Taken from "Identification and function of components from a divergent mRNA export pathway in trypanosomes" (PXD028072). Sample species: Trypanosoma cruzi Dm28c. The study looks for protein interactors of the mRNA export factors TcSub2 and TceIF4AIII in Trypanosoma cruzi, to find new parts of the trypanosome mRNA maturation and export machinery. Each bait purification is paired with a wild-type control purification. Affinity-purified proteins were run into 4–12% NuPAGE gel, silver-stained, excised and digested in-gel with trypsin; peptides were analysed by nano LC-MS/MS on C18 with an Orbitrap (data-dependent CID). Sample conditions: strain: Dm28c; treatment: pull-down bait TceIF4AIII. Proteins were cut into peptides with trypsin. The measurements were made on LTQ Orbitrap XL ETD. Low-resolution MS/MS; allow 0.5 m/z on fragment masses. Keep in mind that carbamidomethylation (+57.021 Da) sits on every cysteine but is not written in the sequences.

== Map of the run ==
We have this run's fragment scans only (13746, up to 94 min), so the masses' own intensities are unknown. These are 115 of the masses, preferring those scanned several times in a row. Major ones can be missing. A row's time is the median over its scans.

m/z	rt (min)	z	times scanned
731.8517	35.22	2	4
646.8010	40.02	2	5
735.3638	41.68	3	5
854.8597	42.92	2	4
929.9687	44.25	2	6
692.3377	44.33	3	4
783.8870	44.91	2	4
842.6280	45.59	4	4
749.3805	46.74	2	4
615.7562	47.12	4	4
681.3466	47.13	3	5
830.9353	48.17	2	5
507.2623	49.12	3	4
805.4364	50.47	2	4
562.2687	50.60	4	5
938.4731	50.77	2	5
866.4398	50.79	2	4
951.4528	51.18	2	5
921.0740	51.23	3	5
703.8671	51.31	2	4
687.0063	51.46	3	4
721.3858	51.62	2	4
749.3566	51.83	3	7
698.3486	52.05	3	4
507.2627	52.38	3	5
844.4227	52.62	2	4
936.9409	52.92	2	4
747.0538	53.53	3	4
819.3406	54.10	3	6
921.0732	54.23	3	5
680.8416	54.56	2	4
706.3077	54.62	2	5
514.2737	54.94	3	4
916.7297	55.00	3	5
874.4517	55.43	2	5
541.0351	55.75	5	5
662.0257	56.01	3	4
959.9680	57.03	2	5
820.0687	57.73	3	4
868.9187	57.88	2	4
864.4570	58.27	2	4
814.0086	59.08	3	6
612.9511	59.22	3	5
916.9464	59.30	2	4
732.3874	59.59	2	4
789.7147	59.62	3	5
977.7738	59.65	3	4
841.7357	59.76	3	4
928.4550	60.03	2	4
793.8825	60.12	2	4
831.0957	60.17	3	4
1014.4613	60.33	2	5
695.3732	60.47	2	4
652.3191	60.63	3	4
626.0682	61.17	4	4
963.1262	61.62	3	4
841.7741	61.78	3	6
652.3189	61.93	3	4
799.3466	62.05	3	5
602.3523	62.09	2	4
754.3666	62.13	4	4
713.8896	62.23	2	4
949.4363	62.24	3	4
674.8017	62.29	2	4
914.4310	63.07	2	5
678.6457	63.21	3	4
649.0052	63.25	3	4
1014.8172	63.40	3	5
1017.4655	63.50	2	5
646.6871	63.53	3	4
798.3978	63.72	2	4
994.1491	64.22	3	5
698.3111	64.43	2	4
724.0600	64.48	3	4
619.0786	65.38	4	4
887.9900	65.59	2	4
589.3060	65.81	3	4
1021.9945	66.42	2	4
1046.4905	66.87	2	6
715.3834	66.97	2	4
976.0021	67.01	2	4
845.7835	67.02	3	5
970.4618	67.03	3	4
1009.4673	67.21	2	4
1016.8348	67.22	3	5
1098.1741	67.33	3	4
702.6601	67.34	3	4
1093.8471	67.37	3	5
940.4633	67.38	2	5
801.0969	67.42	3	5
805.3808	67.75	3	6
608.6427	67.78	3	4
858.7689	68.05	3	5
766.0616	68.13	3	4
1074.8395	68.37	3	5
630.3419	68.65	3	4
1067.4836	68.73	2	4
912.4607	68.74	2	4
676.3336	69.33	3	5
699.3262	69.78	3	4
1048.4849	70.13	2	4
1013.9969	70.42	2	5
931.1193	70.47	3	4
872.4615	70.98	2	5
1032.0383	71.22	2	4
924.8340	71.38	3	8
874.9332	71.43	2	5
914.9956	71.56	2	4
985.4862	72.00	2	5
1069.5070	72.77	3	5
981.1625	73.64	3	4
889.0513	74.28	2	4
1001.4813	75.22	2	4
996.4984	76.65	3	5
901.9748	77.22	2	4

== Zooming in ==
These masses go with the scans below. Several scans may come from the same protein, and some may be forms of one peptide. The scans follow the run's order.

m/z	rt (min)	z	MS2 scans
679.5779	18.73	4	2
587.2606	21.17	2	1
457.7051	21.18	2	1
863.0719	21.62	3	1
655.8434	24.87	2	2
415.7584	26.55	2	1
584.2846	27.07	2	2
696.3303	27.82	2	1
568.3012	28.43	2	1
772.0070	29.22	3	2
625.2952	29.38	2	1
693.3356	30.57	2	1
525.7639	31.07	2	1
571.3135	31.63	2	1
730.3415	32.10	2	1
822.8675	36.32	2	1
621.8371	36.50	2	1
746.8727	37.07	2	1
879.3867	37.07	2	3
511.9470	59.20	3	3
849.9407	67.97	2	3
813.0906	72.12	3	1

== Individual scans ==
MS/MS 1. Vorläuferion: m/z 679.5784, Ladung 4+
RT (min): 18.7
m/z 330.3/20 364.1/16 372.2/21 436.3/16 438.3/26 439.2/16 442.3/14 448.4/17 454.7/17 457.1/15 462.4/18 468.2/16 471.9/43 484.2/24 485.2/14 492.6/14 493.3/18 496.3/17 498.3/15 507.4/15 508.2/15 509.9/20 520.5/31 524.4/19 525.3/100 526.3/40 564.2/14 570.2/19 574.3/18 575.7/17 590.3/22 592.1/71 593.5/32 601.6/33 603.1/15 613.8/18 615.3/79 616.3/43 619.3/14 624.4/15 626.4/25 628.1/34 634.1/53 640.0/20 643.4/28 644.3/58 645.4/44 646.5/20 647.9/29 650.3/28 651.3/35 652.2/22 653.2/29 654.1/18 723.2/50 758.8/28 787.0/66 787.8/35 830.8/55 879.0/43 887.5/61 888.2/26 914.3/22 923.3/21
Possible peptides:
1. KGSNNNQQANSGATPAQAEEKETNVK	90%
From: RNA-binding protein (TCDM_00524, V5BSB1)
Fragment assignments: 590.3 -> y5 | 723.2 -> y13^2 | 787.0 -> y15^2 | 525.3 -> y15^3 | 830.8 -> y16^2 | 887.5 -> y17^2 | 592.1 -> y17^3 | 923.3 -> y18^2 | 615.3 -> b6 | 372.2 -> b7^2 | 436.3 -> b8^2 | 471.9 -> b9^2 | 484.2 -> b5-NH3

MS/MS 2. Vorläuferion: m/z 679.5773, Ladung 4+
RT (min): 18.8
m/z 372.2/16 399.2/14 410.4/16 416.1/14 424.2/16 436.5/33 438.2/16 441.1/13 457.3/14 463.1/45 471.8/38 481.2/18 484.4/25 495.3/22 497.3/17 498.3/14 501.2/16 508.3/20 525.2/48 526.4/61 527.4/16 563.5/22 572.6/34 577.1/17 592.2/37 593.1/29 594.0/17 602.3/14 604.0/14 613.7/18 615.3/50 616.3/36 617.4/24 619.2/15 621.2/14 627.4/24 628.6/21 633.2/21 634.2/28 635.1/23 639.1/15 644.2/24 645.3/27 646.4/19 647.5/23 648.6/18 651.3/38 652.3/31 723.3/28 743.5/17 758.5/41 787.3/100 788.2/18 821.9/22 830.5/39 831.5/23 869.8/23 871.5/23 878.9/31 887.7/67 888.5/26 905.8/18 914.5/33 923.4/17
The same precursor as scan 1 and at about the same time. Recurring here: scan 1's b7^2, b8^2, b9^2, y15^2, y15^3, y16^2, y17^2 and y17^3.
Possible peptides:
1. KGSNNNQQANSGATPAQAEEKETNVK	90%
From: RNA-binding protein (TCDM_00524, V5BSB1)
Fragment assignments: 758.5 -> y14^2 | 787.3 -> y15^2 | 525.2 -> y15^3 | 830.5 -> y16^2 | 887.7 -> y17^2 | 592.2 -> y17^3 | 501.2 -> b5 | 615.3 -> b6 | 743.5 -> b7 | 372.2 -> b7^2 | 871.5 -> b8 | 436.5 -> b8^2 | 471.8 -> b9^2

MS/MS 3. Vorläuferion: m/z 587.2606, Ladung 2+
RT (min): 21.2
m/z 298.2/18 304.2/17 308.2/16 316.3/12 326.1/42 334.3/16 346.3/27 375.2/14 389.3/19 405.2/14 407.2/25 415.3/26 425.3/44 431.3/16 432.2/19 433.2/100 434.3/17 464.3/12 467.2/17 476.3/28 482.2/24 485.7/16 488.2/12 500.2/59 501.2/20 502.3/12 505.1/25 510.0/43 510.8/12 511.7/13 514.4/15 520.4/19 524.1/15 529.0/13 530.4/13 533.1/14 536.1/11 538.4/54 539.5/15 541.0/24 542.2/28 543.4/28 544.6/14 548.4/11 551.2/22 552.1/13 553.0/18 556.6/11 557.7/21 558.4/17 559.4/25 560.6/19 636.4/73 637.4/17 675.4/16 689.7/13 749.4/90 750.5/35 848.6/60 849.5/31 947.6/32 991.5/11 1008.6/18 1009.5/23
Possible peptides:
1. (fo)-HCVICSNQK	85%
2. other	15%
From: Ribosomal protein S29 (TCDM_13852, V5BGT2)
Fragment assignments: 389.3 -> y3 | 476.3 -> y4 | 636.4 -> y5 | 749.4 -> y6 | 848.6 -> y7 | 1008.6 -> y8 | 326.1 -> b2 | 425.3 -> b3 | 538.4 -> b4 | 991.5 -> y8-NH3 | 308.2 -> b2-H2O | 407.2 -> b3-H2O | 520.4 -> b4-H2O | 1009.5 -> b8-H2O | 298.2 -> a2 | 539.5 -> b4 iso1 | 637.4 -> y5 iso1 | 750.5 -> y6 iso1 | 849.5 -> y7 iso1

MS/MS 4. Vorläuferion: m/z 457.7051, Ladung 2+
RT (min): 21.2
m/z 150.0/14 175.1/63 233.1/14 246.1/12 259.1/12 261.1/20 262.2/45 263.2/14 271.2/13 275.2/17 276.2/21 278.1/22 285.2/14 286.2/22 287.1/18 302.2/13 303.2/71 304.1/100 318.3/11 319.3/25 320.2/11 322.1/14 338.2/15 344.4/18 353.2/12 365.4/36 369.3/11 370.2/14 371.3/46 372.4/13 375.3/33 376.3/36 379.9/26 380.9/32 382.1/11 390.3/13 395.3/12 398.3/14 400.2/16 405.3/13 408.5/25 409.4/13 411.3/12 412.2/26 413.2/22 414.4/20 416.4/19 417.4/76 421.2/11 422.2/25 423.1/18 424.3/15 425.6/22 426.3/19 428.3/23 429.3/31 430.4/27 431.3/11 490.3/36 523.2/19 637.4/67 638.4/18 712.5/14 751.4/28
Possible peptides:
1. YNM(ox)DLSR	99%
From: Ribosomal protein L27 (C3747_12g1558c, Q9U4H7)
Fragment assignments: 175.1 -> y1 | 262.2 -> y2 | 375.3 -> y3 | 490.3 -> y4 | 637.4 -> y5 | 751.4 -> y6 | 376.3 -> y6^2 | 278.1 -> b2 | 261.1 -> b2-NH3 | 638.4 -> y5 iso1

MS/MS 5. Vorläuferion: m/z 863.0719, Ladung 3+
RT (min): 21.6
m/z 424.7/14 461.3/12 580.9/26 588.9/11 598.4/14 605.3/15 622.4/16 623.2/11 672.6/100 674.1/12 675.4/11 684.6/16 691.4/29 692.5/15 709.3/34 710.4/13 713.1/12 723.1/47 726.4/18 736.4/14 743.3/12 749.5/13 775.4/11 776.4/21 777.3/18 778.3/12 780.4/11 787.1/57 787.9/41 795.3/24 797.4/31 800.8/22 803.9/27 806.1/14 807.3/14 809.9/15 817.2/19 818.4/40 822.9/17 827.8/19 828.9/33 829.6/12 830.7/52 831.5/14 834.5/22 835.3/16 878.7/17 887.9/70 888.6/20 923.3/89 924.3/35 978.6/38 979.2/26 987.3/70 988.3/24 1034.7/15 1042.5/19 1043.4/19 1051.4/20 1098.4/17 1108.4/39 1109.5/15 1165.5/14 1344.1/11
Compared with scan 2, the neutral mass is about 128.09 Da lighter. Recurring here: scan 2's y15^2, y16^2 and y17^2. Shifted by that mass: that scan's b8 to 743.3 (b7 here).
Possible peptides:
1. GSNNNQQANSGATPAQAEEKETNVK	99%
From: RNA-binding protein (TCDM_00524, V5BSB1)
Fragment assignments: 461.3 -> y4 | 672.6 -> y12^2 | 723.1 -> y13^2 | 787.1 -> y15^2 | 830.7 -> y16^2 | 887.9 -> y17^2 | 923.3 -> y18^2 | 987.3 -> y19^2 | 1051.4 -> y20^2 | 1108.4 -> y21^2 | 1165.5 -> y22^2 | 743.3 -> b7 | 797.4 -> b17-H2O^2 or b8-NH3

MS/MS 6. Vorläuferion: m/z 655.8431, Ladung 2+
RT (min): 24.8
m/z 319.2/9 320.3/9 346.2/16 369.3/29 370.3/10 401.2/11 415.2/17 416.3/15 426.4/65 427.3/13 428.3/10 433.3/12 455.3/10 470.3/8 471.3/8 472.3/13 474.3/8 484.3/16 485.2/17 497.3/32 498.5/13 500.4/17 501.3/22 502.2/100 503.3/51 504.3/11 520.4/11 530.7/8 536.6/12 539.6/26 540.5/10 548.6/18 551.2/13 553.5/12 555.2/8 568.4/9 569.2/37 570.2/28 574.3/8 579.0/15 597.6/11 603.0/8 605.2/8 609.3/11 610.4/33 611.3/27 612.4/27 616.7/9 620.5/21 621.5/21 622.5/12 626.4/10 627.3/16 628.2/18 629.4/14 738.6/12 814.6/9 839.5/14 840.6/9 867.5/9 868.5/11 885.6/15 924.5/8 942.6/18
Possible peptides:
1. SQQQTQLAGPPR	99%
From: Putative plectin (C3747_7g323, A0A2V2XIC8)
Fragment assignments: 369.3 -> y3 | 426.4 -> y4 | 497.3 -> y5 | 610.4 -> y6 | 738.6 -> y7 | 839.5 -> y8 | 472.3 -> b4 | 885.6 -> b8 | 942.6 -> b9 | 455.3 -> b4-NH3 | 555.2 -> b5-H2O | 867.5 -> b8-H2O | 868.5 -> b8-NH3 | 924.5 -> b9-H2O | 370.3 -> y3 iso1 | 427.3 -> y4 iso1 | 498.5 -> y5 iso1 | 840.6 -> y8 iso1

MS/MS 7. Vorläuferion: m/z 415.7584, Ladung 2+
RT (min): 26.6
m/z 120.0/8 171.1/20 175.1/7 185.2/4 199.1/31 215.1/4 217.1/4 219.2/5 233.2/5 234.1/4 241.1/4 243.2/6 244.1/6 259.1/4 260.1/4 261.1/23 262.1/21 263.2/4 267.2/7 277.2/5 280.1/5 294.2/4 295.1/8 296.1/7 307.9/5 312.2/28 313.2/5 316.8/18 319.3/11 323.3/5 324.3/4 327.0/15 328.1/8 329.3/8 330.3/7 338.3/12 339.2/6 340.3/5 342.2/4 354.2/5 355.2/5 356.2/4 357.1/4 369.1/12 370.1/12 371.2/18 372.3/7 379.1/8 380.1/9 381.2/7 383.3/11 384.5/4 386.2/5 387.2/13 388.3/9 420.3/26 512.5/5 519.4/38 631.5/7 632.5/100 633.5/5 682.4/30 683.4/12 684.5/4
Possible peptides:
1. VVIVTSGR	99%
From: Ribosomal protein L27 (C3747_12g1558c, Q9U4H7)
Fragment assignments: 175.1 -> y1 | 319.3 -> y3 | 420.3 -> y4 | 519.4 -> y5 | 632.5 -> y6 | 316.8 -> y6^2 | 199.1 -> b2 | 312.2 -> b3 | 512.5 -> b5 | 171.1 -> a2 | 383.3 -> a4 | 633.5 -> y6 iso1

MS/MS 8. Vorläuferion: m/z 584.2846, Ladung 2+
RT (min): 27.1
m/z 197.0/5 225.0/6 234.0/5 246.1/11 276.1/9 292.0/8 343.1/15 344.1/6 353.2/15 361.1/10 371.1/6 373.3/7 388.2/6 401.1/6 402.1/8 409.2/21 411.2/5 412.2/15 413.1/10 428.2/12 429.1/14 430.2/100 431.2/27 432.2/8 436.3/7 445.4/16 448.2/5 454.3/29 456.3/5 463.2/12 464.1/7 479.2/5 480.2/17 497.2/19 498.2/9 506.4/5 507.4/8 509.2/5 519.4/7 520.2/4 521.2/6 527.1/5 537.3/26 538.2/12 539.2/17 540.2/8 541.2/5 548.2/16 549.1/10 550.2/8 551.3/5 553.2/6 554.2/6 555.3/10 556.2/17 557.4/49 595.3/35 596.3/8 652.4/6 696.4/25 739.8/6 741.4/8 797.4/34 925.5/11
Possible peptides:
1. EIQTTDAYAR	99%
From: Putative retrotransposon hot spot (RHS) protein (C4B63_250g10, A0A2V2UJ04)
Fragment assignments: 246.1 -> y2 | 409.2 -> y3 | 480.2 -> y4 | 595.3 -> y5 | 696.4 -> y6 | 797.4 -> y7 | 925.5 -> y8 | 371.1 -> b3 | 353.2 -> b3-H2O | 454.3 -> b4-H2O | 555.3 -> b5-H2O | 741.4 -> b7-H2O | 343.1 -> a3 | 463.2 -> y4-NH3 or y8^2 | 596.3 -> y5 iso1

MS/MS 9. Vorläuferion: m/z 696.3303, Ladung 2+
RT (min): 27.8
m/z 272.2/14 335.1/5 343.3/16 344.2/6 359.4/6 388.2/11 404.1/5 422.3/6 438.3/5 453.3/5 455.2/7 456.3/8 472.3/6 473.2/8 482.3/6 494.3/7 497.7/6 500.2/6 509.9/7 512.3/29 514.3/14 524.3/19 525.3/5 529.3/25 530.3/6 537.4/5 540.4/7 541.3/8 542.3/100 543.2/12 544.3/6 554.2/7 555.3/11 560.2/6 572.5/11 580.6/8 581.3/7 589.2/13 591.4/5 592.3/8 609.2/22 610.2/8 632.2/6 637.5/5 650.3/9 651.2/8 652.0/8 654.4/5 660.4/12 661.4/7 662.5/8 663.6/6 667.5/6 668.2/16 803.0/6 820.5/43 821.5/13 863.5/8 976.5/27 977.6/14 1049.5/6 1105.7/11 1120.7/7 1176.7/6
Possible peptides:
1. TNAEGVQYGEAPR	99%
From: Centromere/microtubule binding protein cbf5 (TCDM_04252, V5BRH3)
Fragment assignments: 272.2 -> y2 | 343.3 -> y3 | 472.3 -> y4 | 529.3 -> y5 | 820.5 -> y7 | 976.5 -> y9 | 1105.7 -> y10 | 1176.7 -> y11 | 589.2 -> y11^2 | 473.2 -> b5 | 863.5 -> b8 | 1049.5 -> b10 | 1120.7 -> b11 | 512.3 -> y5-NH3 | 456.3 -> b5-NH3 | 554.2 -> b6-H2O | 555.3 -> b6-NH3 | 388.2 -> a4 | 530.3 -> y5 iso1 | 821.5 -> y7 iso1 | 977.6 -> y9 iso1

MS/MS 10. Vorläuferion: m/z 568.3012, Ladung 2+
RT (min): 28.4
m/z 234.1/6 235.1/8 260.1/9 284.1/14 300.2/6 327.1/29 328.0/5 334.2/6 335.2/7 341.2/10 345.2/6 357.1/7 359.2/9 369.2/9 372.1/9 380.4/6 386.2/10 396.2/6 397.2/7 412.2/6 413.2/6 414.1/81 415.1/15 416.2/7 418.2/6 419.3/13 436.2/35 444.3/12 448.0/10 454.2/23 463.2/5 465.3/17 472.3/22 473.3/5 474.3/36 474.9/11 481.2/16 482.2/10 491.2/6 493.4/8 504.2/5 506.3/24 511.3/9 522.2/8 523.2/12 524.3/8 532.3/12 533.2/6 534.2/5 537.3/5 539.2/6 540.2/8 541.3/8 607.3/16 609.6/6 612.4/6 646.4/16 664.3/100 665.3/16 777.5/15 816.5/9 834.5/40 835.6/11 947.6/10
Possible peptides:
1. STLGLGTSGGTGK	99%
From: Mitochondrial carrier protein (TCDM_00031, V5BT68)
Fragment assignments: 419.3 -> y5 | 506.3 -> y6 | 607.3 -> y7 | 664.3 -> y8 | 777.5 -> y9 | 834.5 -> y10 | 947.6 -> y11 | 474.3 -> y11^2 | 359.2 -> b4 | 472.3 -> b5 | 345.2 -> y4-NH3 | 816.5 -> y10-H2O | 284.1 -> b3-H2O | 341.2 -> b4-H2O | 454.2 -> b5-H2O | 511.3 -> b6-H2O | 612.4 -> b7-H2O | 444.3 -> a5 | 473.3 -> b5 iso1 | 665.3 -> y8 iso1 | 835.6 -> y10 iso1

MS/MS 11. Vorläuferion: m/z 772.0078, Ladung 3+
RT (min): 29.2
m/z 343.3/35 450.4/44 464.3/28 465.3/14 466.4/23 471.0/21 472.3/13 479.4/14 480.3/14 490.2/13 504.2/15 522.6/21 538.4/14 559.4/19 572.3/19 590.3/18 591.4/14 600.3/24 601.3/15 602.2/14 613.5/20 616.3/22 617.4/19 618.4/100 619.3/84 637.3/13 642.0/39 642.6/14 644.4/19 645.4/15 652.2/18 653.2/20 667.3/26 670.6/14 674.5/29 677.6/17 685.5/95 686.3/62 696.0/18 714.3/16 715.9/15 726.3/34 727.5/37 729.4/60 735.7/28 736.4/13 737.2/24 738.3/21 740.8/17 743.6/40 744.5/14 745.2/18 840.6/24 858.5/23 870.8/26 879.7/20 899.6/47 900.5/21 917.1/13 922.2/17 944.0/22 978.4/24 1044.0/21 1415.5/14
Possible peptides:
1. EVAEEGTAASSGPDNPQDSEPAR	90%
From: Splicing factor Cactin C-terminal domain-containing protein (TCDM_09512, V5APW4)
Fragment assignments: 343.3 -> y3 | 472.3 -> y4 | 559.4 -> y5 | 674.5 -> y6 | 899.6 -> y8 | 450.4 -> y8^2 | 613.5 -> y11^2 | 642.0 -> y12^2 | 685.5 -> y13^2 | 858.5 -> b9 | 922.2 -> b19^2 | 840.6 -> b9-H2O | 900.5 -> y8 iso1

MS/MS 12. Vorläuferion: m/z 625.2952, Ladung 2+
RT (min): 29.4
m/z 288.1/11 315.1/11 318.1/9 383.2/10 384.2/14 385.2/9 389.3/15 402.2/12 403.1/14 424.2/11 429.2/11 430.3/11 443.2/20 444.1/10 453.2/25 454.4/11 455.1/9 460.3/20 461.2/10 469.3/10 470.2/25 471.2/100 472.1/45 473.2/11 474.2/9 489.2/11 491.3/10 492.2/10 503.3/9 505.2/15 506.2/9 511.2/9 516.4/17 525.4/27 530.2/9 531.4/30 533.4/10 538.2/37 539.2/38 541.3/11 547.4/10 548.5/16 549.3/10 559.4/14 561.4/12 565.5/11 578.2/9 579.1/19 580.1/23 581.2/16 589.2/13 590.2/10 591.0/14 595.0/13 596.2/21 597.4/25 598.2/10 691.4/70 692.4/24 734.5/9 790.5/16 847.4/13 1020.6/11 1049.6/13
Possible peptides:
1. AESDGVCAATIR	99%
From: Uncharacterized protein (TCDM_02804, V5BKV3)
Fragment assignments: 389.3 -> y3 | 531.4 -> y5 | 691.4 -> y6 | 790.5 -> y7 | 847.4 -> y8 | 1049.6 -> y10 | 525.4 -> y10^2 | 403.1 -> b4 | 559.4 -> b6 | 288.1 -> b3 or y2 | 460.3 -> b5 or y4 | 692.4 -> y6 iso1

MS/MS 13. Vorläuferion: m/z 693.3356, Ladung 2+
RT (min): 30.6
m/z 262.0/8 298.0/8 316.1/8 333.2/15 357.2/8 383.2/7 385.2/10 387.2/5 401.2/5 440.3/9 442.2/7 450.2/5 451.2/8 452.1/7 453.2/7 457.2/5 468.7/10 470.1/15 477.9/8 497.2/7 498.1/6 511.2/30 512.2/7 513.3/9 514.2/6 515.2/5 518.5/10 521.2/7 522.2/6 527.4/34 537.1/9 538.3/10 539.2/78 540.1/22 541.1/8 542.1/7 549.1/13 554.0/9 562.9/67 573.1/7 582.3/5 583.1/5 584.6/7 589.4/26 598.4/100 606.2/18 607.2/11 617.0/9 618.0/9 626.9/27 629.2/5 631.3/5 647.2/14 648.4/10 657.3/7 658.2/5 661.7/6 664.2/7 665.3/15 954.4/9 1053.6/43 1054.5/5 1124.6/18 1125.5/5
Possible peptides:
1. RPADVGTADAVAAGD	99%
From: Uncharacterized protein (TCDM_00466, V5BS76)
Fragment assignments: 262.0 -> y3 | 333.2 -> y4 | 440.3 -> b4 | 539.2 -> b5 | 954.4 -> b10 | 477.9 -> b10^2 | 1053.6 -> b11 | 527.4 -> b11^2 | 1124.6 -> b12 | 562.9 -> b12^2 | 598.4 -> b13^2 | 626.9 -> b14^2 | 521.2 -> b5-H2O | 511.2 -> a5 | 540.1 -> b5 iso1 | 1054.5 -> b11 iso1 | 1125.5 -> b12 iso1

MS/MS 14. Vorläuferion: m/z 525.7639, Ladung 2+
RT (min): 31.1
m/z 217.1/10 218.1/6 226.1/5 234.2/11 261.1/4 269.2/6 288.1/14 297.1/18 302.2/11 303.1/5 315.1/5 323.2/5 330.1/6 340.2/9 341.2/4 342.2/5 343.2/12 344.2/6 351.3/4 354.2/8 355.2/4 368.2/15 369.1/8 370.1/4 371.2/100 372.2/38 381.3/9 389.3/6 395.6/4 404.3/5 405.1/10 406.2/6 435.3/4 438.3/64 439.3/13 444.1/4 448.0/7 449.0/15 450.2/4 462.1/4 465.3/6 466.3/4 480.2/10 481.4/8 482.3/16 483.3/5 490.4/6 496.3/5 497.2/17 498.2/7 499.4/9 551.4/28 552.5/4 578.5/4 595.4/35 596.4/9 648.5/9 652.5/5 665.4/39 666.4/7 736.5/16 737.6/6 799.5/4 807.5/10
Possible peptides:
1. ENAANIGFSK	99%
From: Ribosomal protein S29 (TCDM_13852, V5BGT2)
Fragment assignments: 234.2 -> y2 | 381.3 -> y3 | 438.3 -> y4 | 551.4 -> y5 | 665.4 -> y6 | 736.5 -> y7 | 807.5 -> y8 | 404.3 -> y8^2 | 315.1 -> b3 | 217.1 -> y2-NH3 | 648.5 -> y6-NH3 | 226.1 -> b2-H2O | 297.1 -> b3-H2O | 368.2 -> b4-H2O | 482.3 -> b5-H2O | 595.4 -> b6-H2O | 652.5 -> b7-H2O | 799.5 -> b8-H2O | 439.3 -> y4 iso1 | 552.5 -> y5 iso1 | 666.4 -> y6 iso1 | 737.6 -> y7 iso1

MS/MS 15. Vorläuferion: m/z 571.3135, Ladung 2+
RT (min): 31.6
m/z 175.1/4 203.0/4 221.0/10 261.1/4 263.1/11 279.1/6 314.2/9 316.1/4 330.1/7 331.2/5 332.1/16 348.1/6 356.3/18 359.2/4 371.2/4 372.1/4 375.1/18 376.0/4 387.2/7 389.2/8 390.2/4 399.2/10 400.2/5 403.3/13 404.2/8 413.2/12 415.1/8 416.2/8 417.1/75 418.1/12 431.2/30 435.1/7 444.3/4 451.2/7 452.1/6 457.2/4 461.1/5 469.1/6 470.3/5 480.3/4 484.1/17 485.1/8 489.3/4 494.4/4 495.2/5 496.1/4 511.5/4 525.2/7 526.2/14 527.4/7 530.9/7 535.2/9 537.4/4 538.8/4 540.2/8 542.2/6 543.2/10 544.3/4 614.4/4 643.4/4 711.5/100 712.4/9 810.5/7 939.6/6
Possible peptides:
1. TTEVPPITQR	99%
From: RNA-binding protein (TCDM_00524, V5BSB1)
Fragment assignments: 404.2 -> y3 | 614.4 -> y5 | 711.5 -> y6 | 356.3 -> y6^2 | 810.5 -> y7 | 203.0 -> b2 | 332.1 -> b3 | 431.2 -> b4 | 387.2 -> y3-NH3 | 314.2 -> b3-H2O | 413.2 -> b4-H2O | 403.3 -> a4 | 712.4 -> y6 iso1

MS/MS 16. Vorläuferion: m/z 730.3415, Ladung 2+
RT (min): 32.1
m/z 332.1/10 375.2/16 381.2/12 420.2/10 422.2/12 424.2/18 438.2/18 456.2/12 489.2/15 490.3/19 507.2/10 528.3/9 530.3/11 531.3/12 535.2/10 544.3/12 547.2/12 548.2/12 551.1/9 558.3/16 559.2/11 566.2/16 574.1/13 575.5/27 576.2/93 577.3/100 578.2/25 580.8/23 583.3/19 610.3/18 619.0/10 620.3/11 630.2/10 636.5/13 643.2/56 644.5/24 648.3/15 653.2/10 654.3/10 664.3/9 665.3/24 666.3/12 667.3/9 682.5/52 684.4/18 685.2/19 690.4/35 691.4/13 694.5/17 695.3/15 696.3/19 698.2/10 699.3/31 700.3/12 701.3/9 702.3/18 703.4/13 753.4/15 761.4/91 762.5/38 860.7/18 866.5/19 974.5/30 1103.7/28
Possible peptides:
1. GNNAENVALSDAER	99%
From: Uncharacterized protein (TCDM_00466, V5BS76)
Fragment assignments: 375.2 -> y3 | 490.3 -> y4 | 577.3 -> y5 | 690.4 -> y6 | 761.4 -> y7 | 860.7 -> y8 | 974.5 -> y9 | 1103.7 -> y10 | 699.3 -> b7 | 583.3 -> b6-NH3 | 753.4 -> b8-NH3 | 578.2 -> y5 iso1 | 691.4 -> y6 iso1 | 700.3 -> b7 iso1 | 762.5 -> y7 iso1

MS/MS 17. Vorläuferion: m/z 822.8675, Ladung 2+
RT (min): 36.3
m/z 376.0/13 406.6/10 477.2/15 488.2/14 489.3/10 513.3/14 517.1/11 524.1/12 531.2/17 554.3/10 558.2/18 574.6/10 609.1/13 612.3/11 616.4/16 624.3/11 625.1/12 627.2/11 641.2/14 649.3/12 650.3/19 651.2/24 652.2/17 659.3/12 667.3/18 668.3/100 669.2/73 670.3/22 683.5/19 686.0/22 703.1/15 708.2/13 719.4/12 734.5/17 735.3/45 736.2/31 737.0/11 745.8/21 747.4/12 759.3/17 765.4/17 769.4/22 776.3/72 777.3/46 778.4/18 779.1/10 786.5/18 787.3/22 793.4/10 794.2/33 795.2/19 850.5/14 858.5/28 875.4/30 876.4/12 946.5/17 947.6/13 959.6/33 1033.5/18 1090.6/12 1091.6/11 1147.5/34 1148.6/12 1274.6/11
Possible peptides:
1. YDAFGGSAVCQGQAGR at M+1	99%
From: Protein kinase (TCDM_03927, V5B2C1)
Fragment assignments: 488.2 -> y5 | 616.4 -> y6 | 776.3 -> y7 | 875.4 -> y8 | 946.5 -> y9 | 1033.5 -> y10 | 1090.6 -> y11 | 1147.5 -> y12 | 683.5 -> y14^2 | 554.3 -> b5 | 769.4 -> b8 | 759.3 -> y7-NH3 | 777.3 -> y7 iso1 | 876.4 -> y8 iso1 | 1148.6 -> y12 iso1

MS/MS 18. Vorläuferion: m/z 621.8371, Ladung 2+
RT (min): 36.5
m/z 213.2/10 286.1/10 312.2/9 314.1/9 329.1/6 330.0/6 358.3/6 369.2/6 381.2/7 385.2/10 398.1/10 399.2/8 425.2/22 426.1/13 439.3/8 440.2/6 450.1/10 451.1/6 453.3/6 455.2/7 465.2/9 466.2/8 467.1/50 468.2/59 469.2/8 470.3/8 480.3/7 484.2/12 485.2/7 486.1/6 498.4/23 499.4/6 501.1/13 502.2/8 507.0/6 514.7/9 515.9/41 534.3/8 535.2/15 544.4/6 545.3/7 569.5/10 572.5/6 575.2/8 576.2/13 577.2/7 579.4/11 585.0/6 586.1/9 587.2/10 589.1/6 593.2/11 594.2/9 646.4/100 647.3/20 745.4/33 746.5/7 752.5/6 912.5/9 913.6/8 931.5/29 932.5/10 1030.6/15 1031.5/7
Possible peptides:
1. VLVGEVPSEASR	99%
From: Aminopeptidase (TCDM_00653, V5BWE3)
Fragment assignments: 646.4 -> y6 | 745.4 -> y7 | 931.5 -> y9 | 1030.6 -> y10 | 515.9 -> y10^2 | 572.5 -> y11^2 | 213.2 -> b2 | 312.2 -> b3 | 369.2 -> b4 | 498.4 -> b5 | 480.3 -> b5-H2O | 579.4 -> b6-H2O | 499.4 -> b5 iso1 | 647.3 -> y6 iso1 | 746.5 -> y7 iso1 | 932.5 -> y9 iso1 | 1031.5 -> y10 iso1

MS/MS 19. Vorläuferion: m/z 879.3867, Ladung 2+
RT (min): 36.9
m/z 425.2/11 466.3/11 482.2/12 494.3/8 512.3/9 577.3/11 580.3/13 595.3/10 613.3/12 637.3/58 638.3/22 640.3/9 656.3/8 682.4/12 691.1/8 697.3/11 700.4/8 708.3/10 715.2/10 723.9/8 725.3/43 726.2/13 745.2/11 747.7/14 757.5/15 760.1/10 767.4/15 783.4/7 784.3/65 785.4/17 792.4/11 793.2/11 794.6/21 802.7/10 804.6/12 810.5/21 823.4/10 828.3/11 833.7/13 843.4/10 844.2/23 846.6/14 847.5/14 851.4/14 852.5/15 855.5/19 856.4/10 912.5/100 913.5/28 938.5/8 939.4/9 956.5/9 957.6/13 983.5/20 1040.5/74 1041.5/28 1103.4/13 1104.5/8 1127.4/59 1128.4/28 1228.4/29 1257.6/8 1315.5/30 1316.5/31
Possible peptides:
1. IGGGGTSTSGAGAFGNMCR	99%
From: 60S ribosomal protein L4 (TCDM_04279, V5BH60)
Fragment assignments: 466.3 -> y3 | 580.3 -> y4 | 637.3 -> y5 | 784.3 -> y6 | 855.5 -> y7 | 912.5 -> y8 | 983.5 -> y9 | 1040.5 -> y10 | 1127.4 -> y11 | 1228.4 -> y12 | 1315.5 -> y13 | 794.6 -> y17^2 | 425.2 -> b6-H2O | 512.3 -> b7-H2O | 613.3 -> b8-H2O | 828.3 -> b11-H2O | 956.5 -> b13-H2O | 638.3 -> y5 iso1 | 785.4 -> y6 iso1 | 856.4 -> y7 iso1 | 913.5 -> y8 iso1 | 1041.5 -> y10 iso1 | 1128.4 -> y11 iso1 | 1316.5 -> y13 iso1

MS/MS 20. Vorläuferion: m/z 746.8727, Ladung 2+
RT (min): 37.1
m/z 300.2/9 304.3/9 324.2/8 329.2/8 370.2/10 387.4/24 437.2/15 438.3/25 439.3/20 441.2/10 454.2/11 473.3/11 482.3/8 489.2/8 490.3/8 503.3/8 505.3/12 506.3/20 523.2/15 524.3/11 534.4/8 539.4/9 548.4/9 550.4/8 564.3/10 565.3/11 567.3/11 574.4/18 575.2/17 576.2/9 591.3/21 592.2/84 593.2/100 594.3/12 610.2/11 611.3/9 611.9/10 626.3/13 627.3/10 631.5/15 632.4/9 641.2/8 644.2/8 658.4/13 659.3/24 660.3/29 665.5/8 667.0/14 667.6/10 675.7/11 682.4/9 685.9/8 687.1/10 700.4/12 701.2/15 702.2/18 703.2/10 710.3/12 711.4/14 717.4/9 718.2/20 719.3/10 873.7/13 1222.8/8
Possible peptides:
1. (ac)-TQGSGFNKEDIVR	90%
From: Isopentenyl-diphosphate delta-isomerase (TCDM_01649, V5BPC4)
Fragment assignments: 387.4 -> y3 | 631.5 -> y5 | 873.7 -> y7 | 539.4 -> y9^2 | 675.7 -> y12^2 | 329.2 -> b3 | 473.3 -> b5 | 717.4 -> b7-NH3

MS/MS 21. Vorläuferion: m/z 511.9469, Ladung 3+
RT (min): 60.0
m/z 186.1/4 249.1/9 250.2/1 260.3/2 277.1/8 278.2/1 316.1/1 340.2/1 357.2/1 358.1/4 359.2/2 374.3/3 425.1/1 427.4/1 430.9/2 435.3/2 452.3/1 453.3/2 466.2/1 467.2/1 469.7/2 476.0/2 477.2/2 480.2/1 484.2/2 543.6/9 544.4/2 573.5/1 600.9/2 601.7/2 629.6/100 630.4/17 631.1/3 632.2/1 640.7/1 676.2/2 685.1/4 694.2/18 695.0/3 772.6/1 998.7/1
Possible peptides:
1. M(ox)GKLALSSTPAKGEK	85%
2. other	15%
From: Uncharacterized protein (TCDM_01877, V5DPK6)
Fragment assignments: 629.6 -> y6 or b13^2 | 694.2 -> y14^2 or b14^2

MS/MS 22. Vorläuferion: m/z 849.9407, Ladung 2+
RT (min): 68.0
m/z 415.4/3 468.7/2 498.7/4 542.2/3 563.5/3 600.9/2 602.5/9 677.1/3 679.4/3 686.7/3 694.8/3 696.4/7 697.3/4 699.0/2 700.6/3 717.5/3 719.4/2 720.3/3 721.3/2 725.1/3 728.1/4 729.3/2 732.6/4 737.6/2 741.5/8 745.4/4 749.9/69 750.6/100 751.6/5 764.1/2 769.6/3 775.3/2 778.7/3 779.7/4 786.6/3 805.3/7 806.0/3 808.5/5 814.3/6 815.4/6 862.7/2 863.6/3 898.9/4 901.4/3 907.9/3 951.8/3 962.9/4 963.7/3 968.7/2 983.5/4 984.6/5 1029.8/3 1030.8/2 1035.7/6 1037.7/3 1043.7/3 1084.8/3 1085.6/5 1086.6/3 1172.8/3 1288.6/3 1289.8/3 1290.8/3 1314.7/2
Possible peptides:
1. TVPLGFTFSFPTEQK	95%
From: Phosphotransferase (TCDM_04644, V5BQ43)
Fragment assignments: 602.5 -> y5 | 1084.8 -> y9 | 863.6 -> b8 | 732.6 -> y6-NH3 | 749.9 -> y13^2 or y6

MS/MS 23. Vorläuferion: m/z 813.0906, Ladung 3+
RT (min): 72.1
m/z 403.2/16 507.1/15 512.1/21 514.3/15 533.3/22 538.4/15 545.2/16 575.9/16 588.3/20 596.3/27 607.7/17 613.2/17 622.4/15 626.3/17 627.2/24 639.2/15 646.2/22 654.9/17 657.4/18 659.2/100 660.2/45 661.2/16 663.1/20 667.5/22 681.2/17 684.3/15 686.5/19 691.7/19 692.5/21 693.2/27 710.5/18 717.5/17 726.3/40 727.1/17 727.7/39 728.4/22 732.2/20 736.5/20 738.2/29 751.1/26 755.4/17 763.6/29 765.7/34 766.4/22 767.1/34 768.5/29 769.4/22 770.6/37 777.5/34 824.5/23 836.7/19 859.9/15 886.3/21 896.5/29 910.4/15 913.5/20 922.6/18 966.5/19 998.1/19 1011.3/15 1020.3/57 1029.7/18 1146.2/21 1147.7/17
Possible peptides:
1. LVDAPTNLLNTATFAEVAQSYAK	90%
From: Aminopeptidase (TCDM_00653, V5BWE3)
Fragment assignments: 596.3 -> y5 | 667.5 -> y6 | 766.4 -> y7 | 966.5 -> y9 | 751.1 -> y14^2 | 1020.3 -> y19^2 | 824.5 -> b8 | 663.1 -> b13^2 | 736.5 -> b14^2 | 836.7 -> b16^2 | 886.3 -> b17^2 | 1146.2 -> b22^2 | 727.7 -> b14-H2O^2

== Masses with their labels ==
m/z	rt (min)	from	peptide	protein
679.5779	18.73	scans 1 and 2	KGSNNNQQANSGATPAQAEEKETNVK	RNA-binding protein (V5BSB1)
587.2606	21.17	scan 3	(fo)-HCVICSNQK	Ribosomal protein S29 (V5BGT2)
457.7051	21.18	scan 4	YNM(ox)DLSR	Ribosomal protein L27 (Q9U4H7)
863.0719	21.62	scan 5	GSNNNQQANSGATPAQAEEKETNVK	RNA-binding protein (V5BSB1)
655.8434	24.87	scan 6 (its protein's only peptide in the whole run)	SQQQTQLAGPPR	Putative plectin (A0A2V2XIC8) (rests on one peptide)
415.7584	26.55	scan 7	VVIVTSGR	Ribosomal protein L27 (Q9U4H7)
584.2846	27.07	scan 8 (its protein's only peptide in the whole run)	EIQTTDAYAR	Putative retrotransposon hot spot (RHS) protein (A0A2V2UJ04) (rests on one peptide)
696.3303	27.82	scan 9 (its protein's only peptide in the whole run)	TNAEGVQYGEAPR	Centromere/microtubule binding protein cbf5 (V5BRH3) (rests on one peptide)
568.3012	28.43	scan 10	STLGLGTSGGTGK	Mitochondrial carrier protein (V5BT68)
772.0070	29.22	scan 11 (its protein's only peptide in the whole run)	EVAEEGTAASSGPDNPQDSEPAR	Splicing factor Cactin C-terminal domain-containing protein (V5APW4) (rests on one peptide)
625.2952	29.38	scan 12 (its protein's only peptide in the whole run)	AESDGVCAATIR	Uncharacterized protein (V5BKV3) (rests on one peptide)
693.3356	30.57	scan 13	RPADVGTADAVAAGD	Uncharacterized protein (V5BS76)
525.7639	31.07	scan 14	ENAANIGFSK	Ribosomal protein S29 (V5BGT2)
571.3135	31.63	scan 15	TTEVPPITQR	RNA-binding protein (V5BSB1)
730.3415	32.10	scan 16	GNNAENVALSDAER	Uncharacterized protein (V5BS76)
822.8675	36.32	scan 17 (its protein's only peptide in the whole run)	YDAFGGSAVCQGQAGR at M+1	Protein kinase (V5B2C1) (rests on one peptide)
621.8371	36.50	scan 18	VLVGEVPSEASR	Aminopeptidase (V5BWE3)
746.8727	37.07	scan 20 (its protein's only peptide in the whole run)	(ac)-TQGSGFNKEDIVR	Isopentenyl-diphosphate delta-isomerase (V5BPC4) (rests on one peptide)
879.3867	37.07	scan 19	IGGGGTSTSGAGAFGNMCR	60S ribosomal protein L4 (V5BH60)
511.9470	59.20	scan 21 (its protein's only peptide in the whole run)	M(ox)GKLALSSTPAKGEK	Uncharacterized protein (V5DPK6) (rests on one peptide)
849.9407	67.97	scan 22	TVPLGFTFSFPTEQK	Phosphotransferase (V5BQ43)
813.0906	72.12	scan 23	LVDAPTNLLNTATFAEVAQSYAK	Aminopeptidase (V5BWE3)

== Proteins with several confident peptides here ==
- Scans 1, 2, 5 and 15: 3 peptides of RNA-binding protein (TCDM_00524, V5BSB1). These scans cover residues 206-215 and 395-420 of its 480 residues.
- Scans 3 and 14: 2 peptides of Ribosomal protein S29 (TCDM_13852, V5BGT2). These scans cover residues 21-29 and 46-55 of its 57 residues.
- Scans 4 and 7: 2 peptides of Ribosomal protein L27 (C3747_12g1558c, Q9U4H7). These scans cover residues 9-16 and 84-90 of its 133 residues.
- Scans 13 and 16: 2 peptides of Uncharacterized protein (TCDM_00466, V5BS76). These scans cover residues 343-356 and 408-422 of its 422 residues.
- Scans 18 and 23: 2 peptides of Aminopeptidase (TCDM_00653, V5BWE3). These scans cover residues 101-112 and 210-232 of its 520 residues.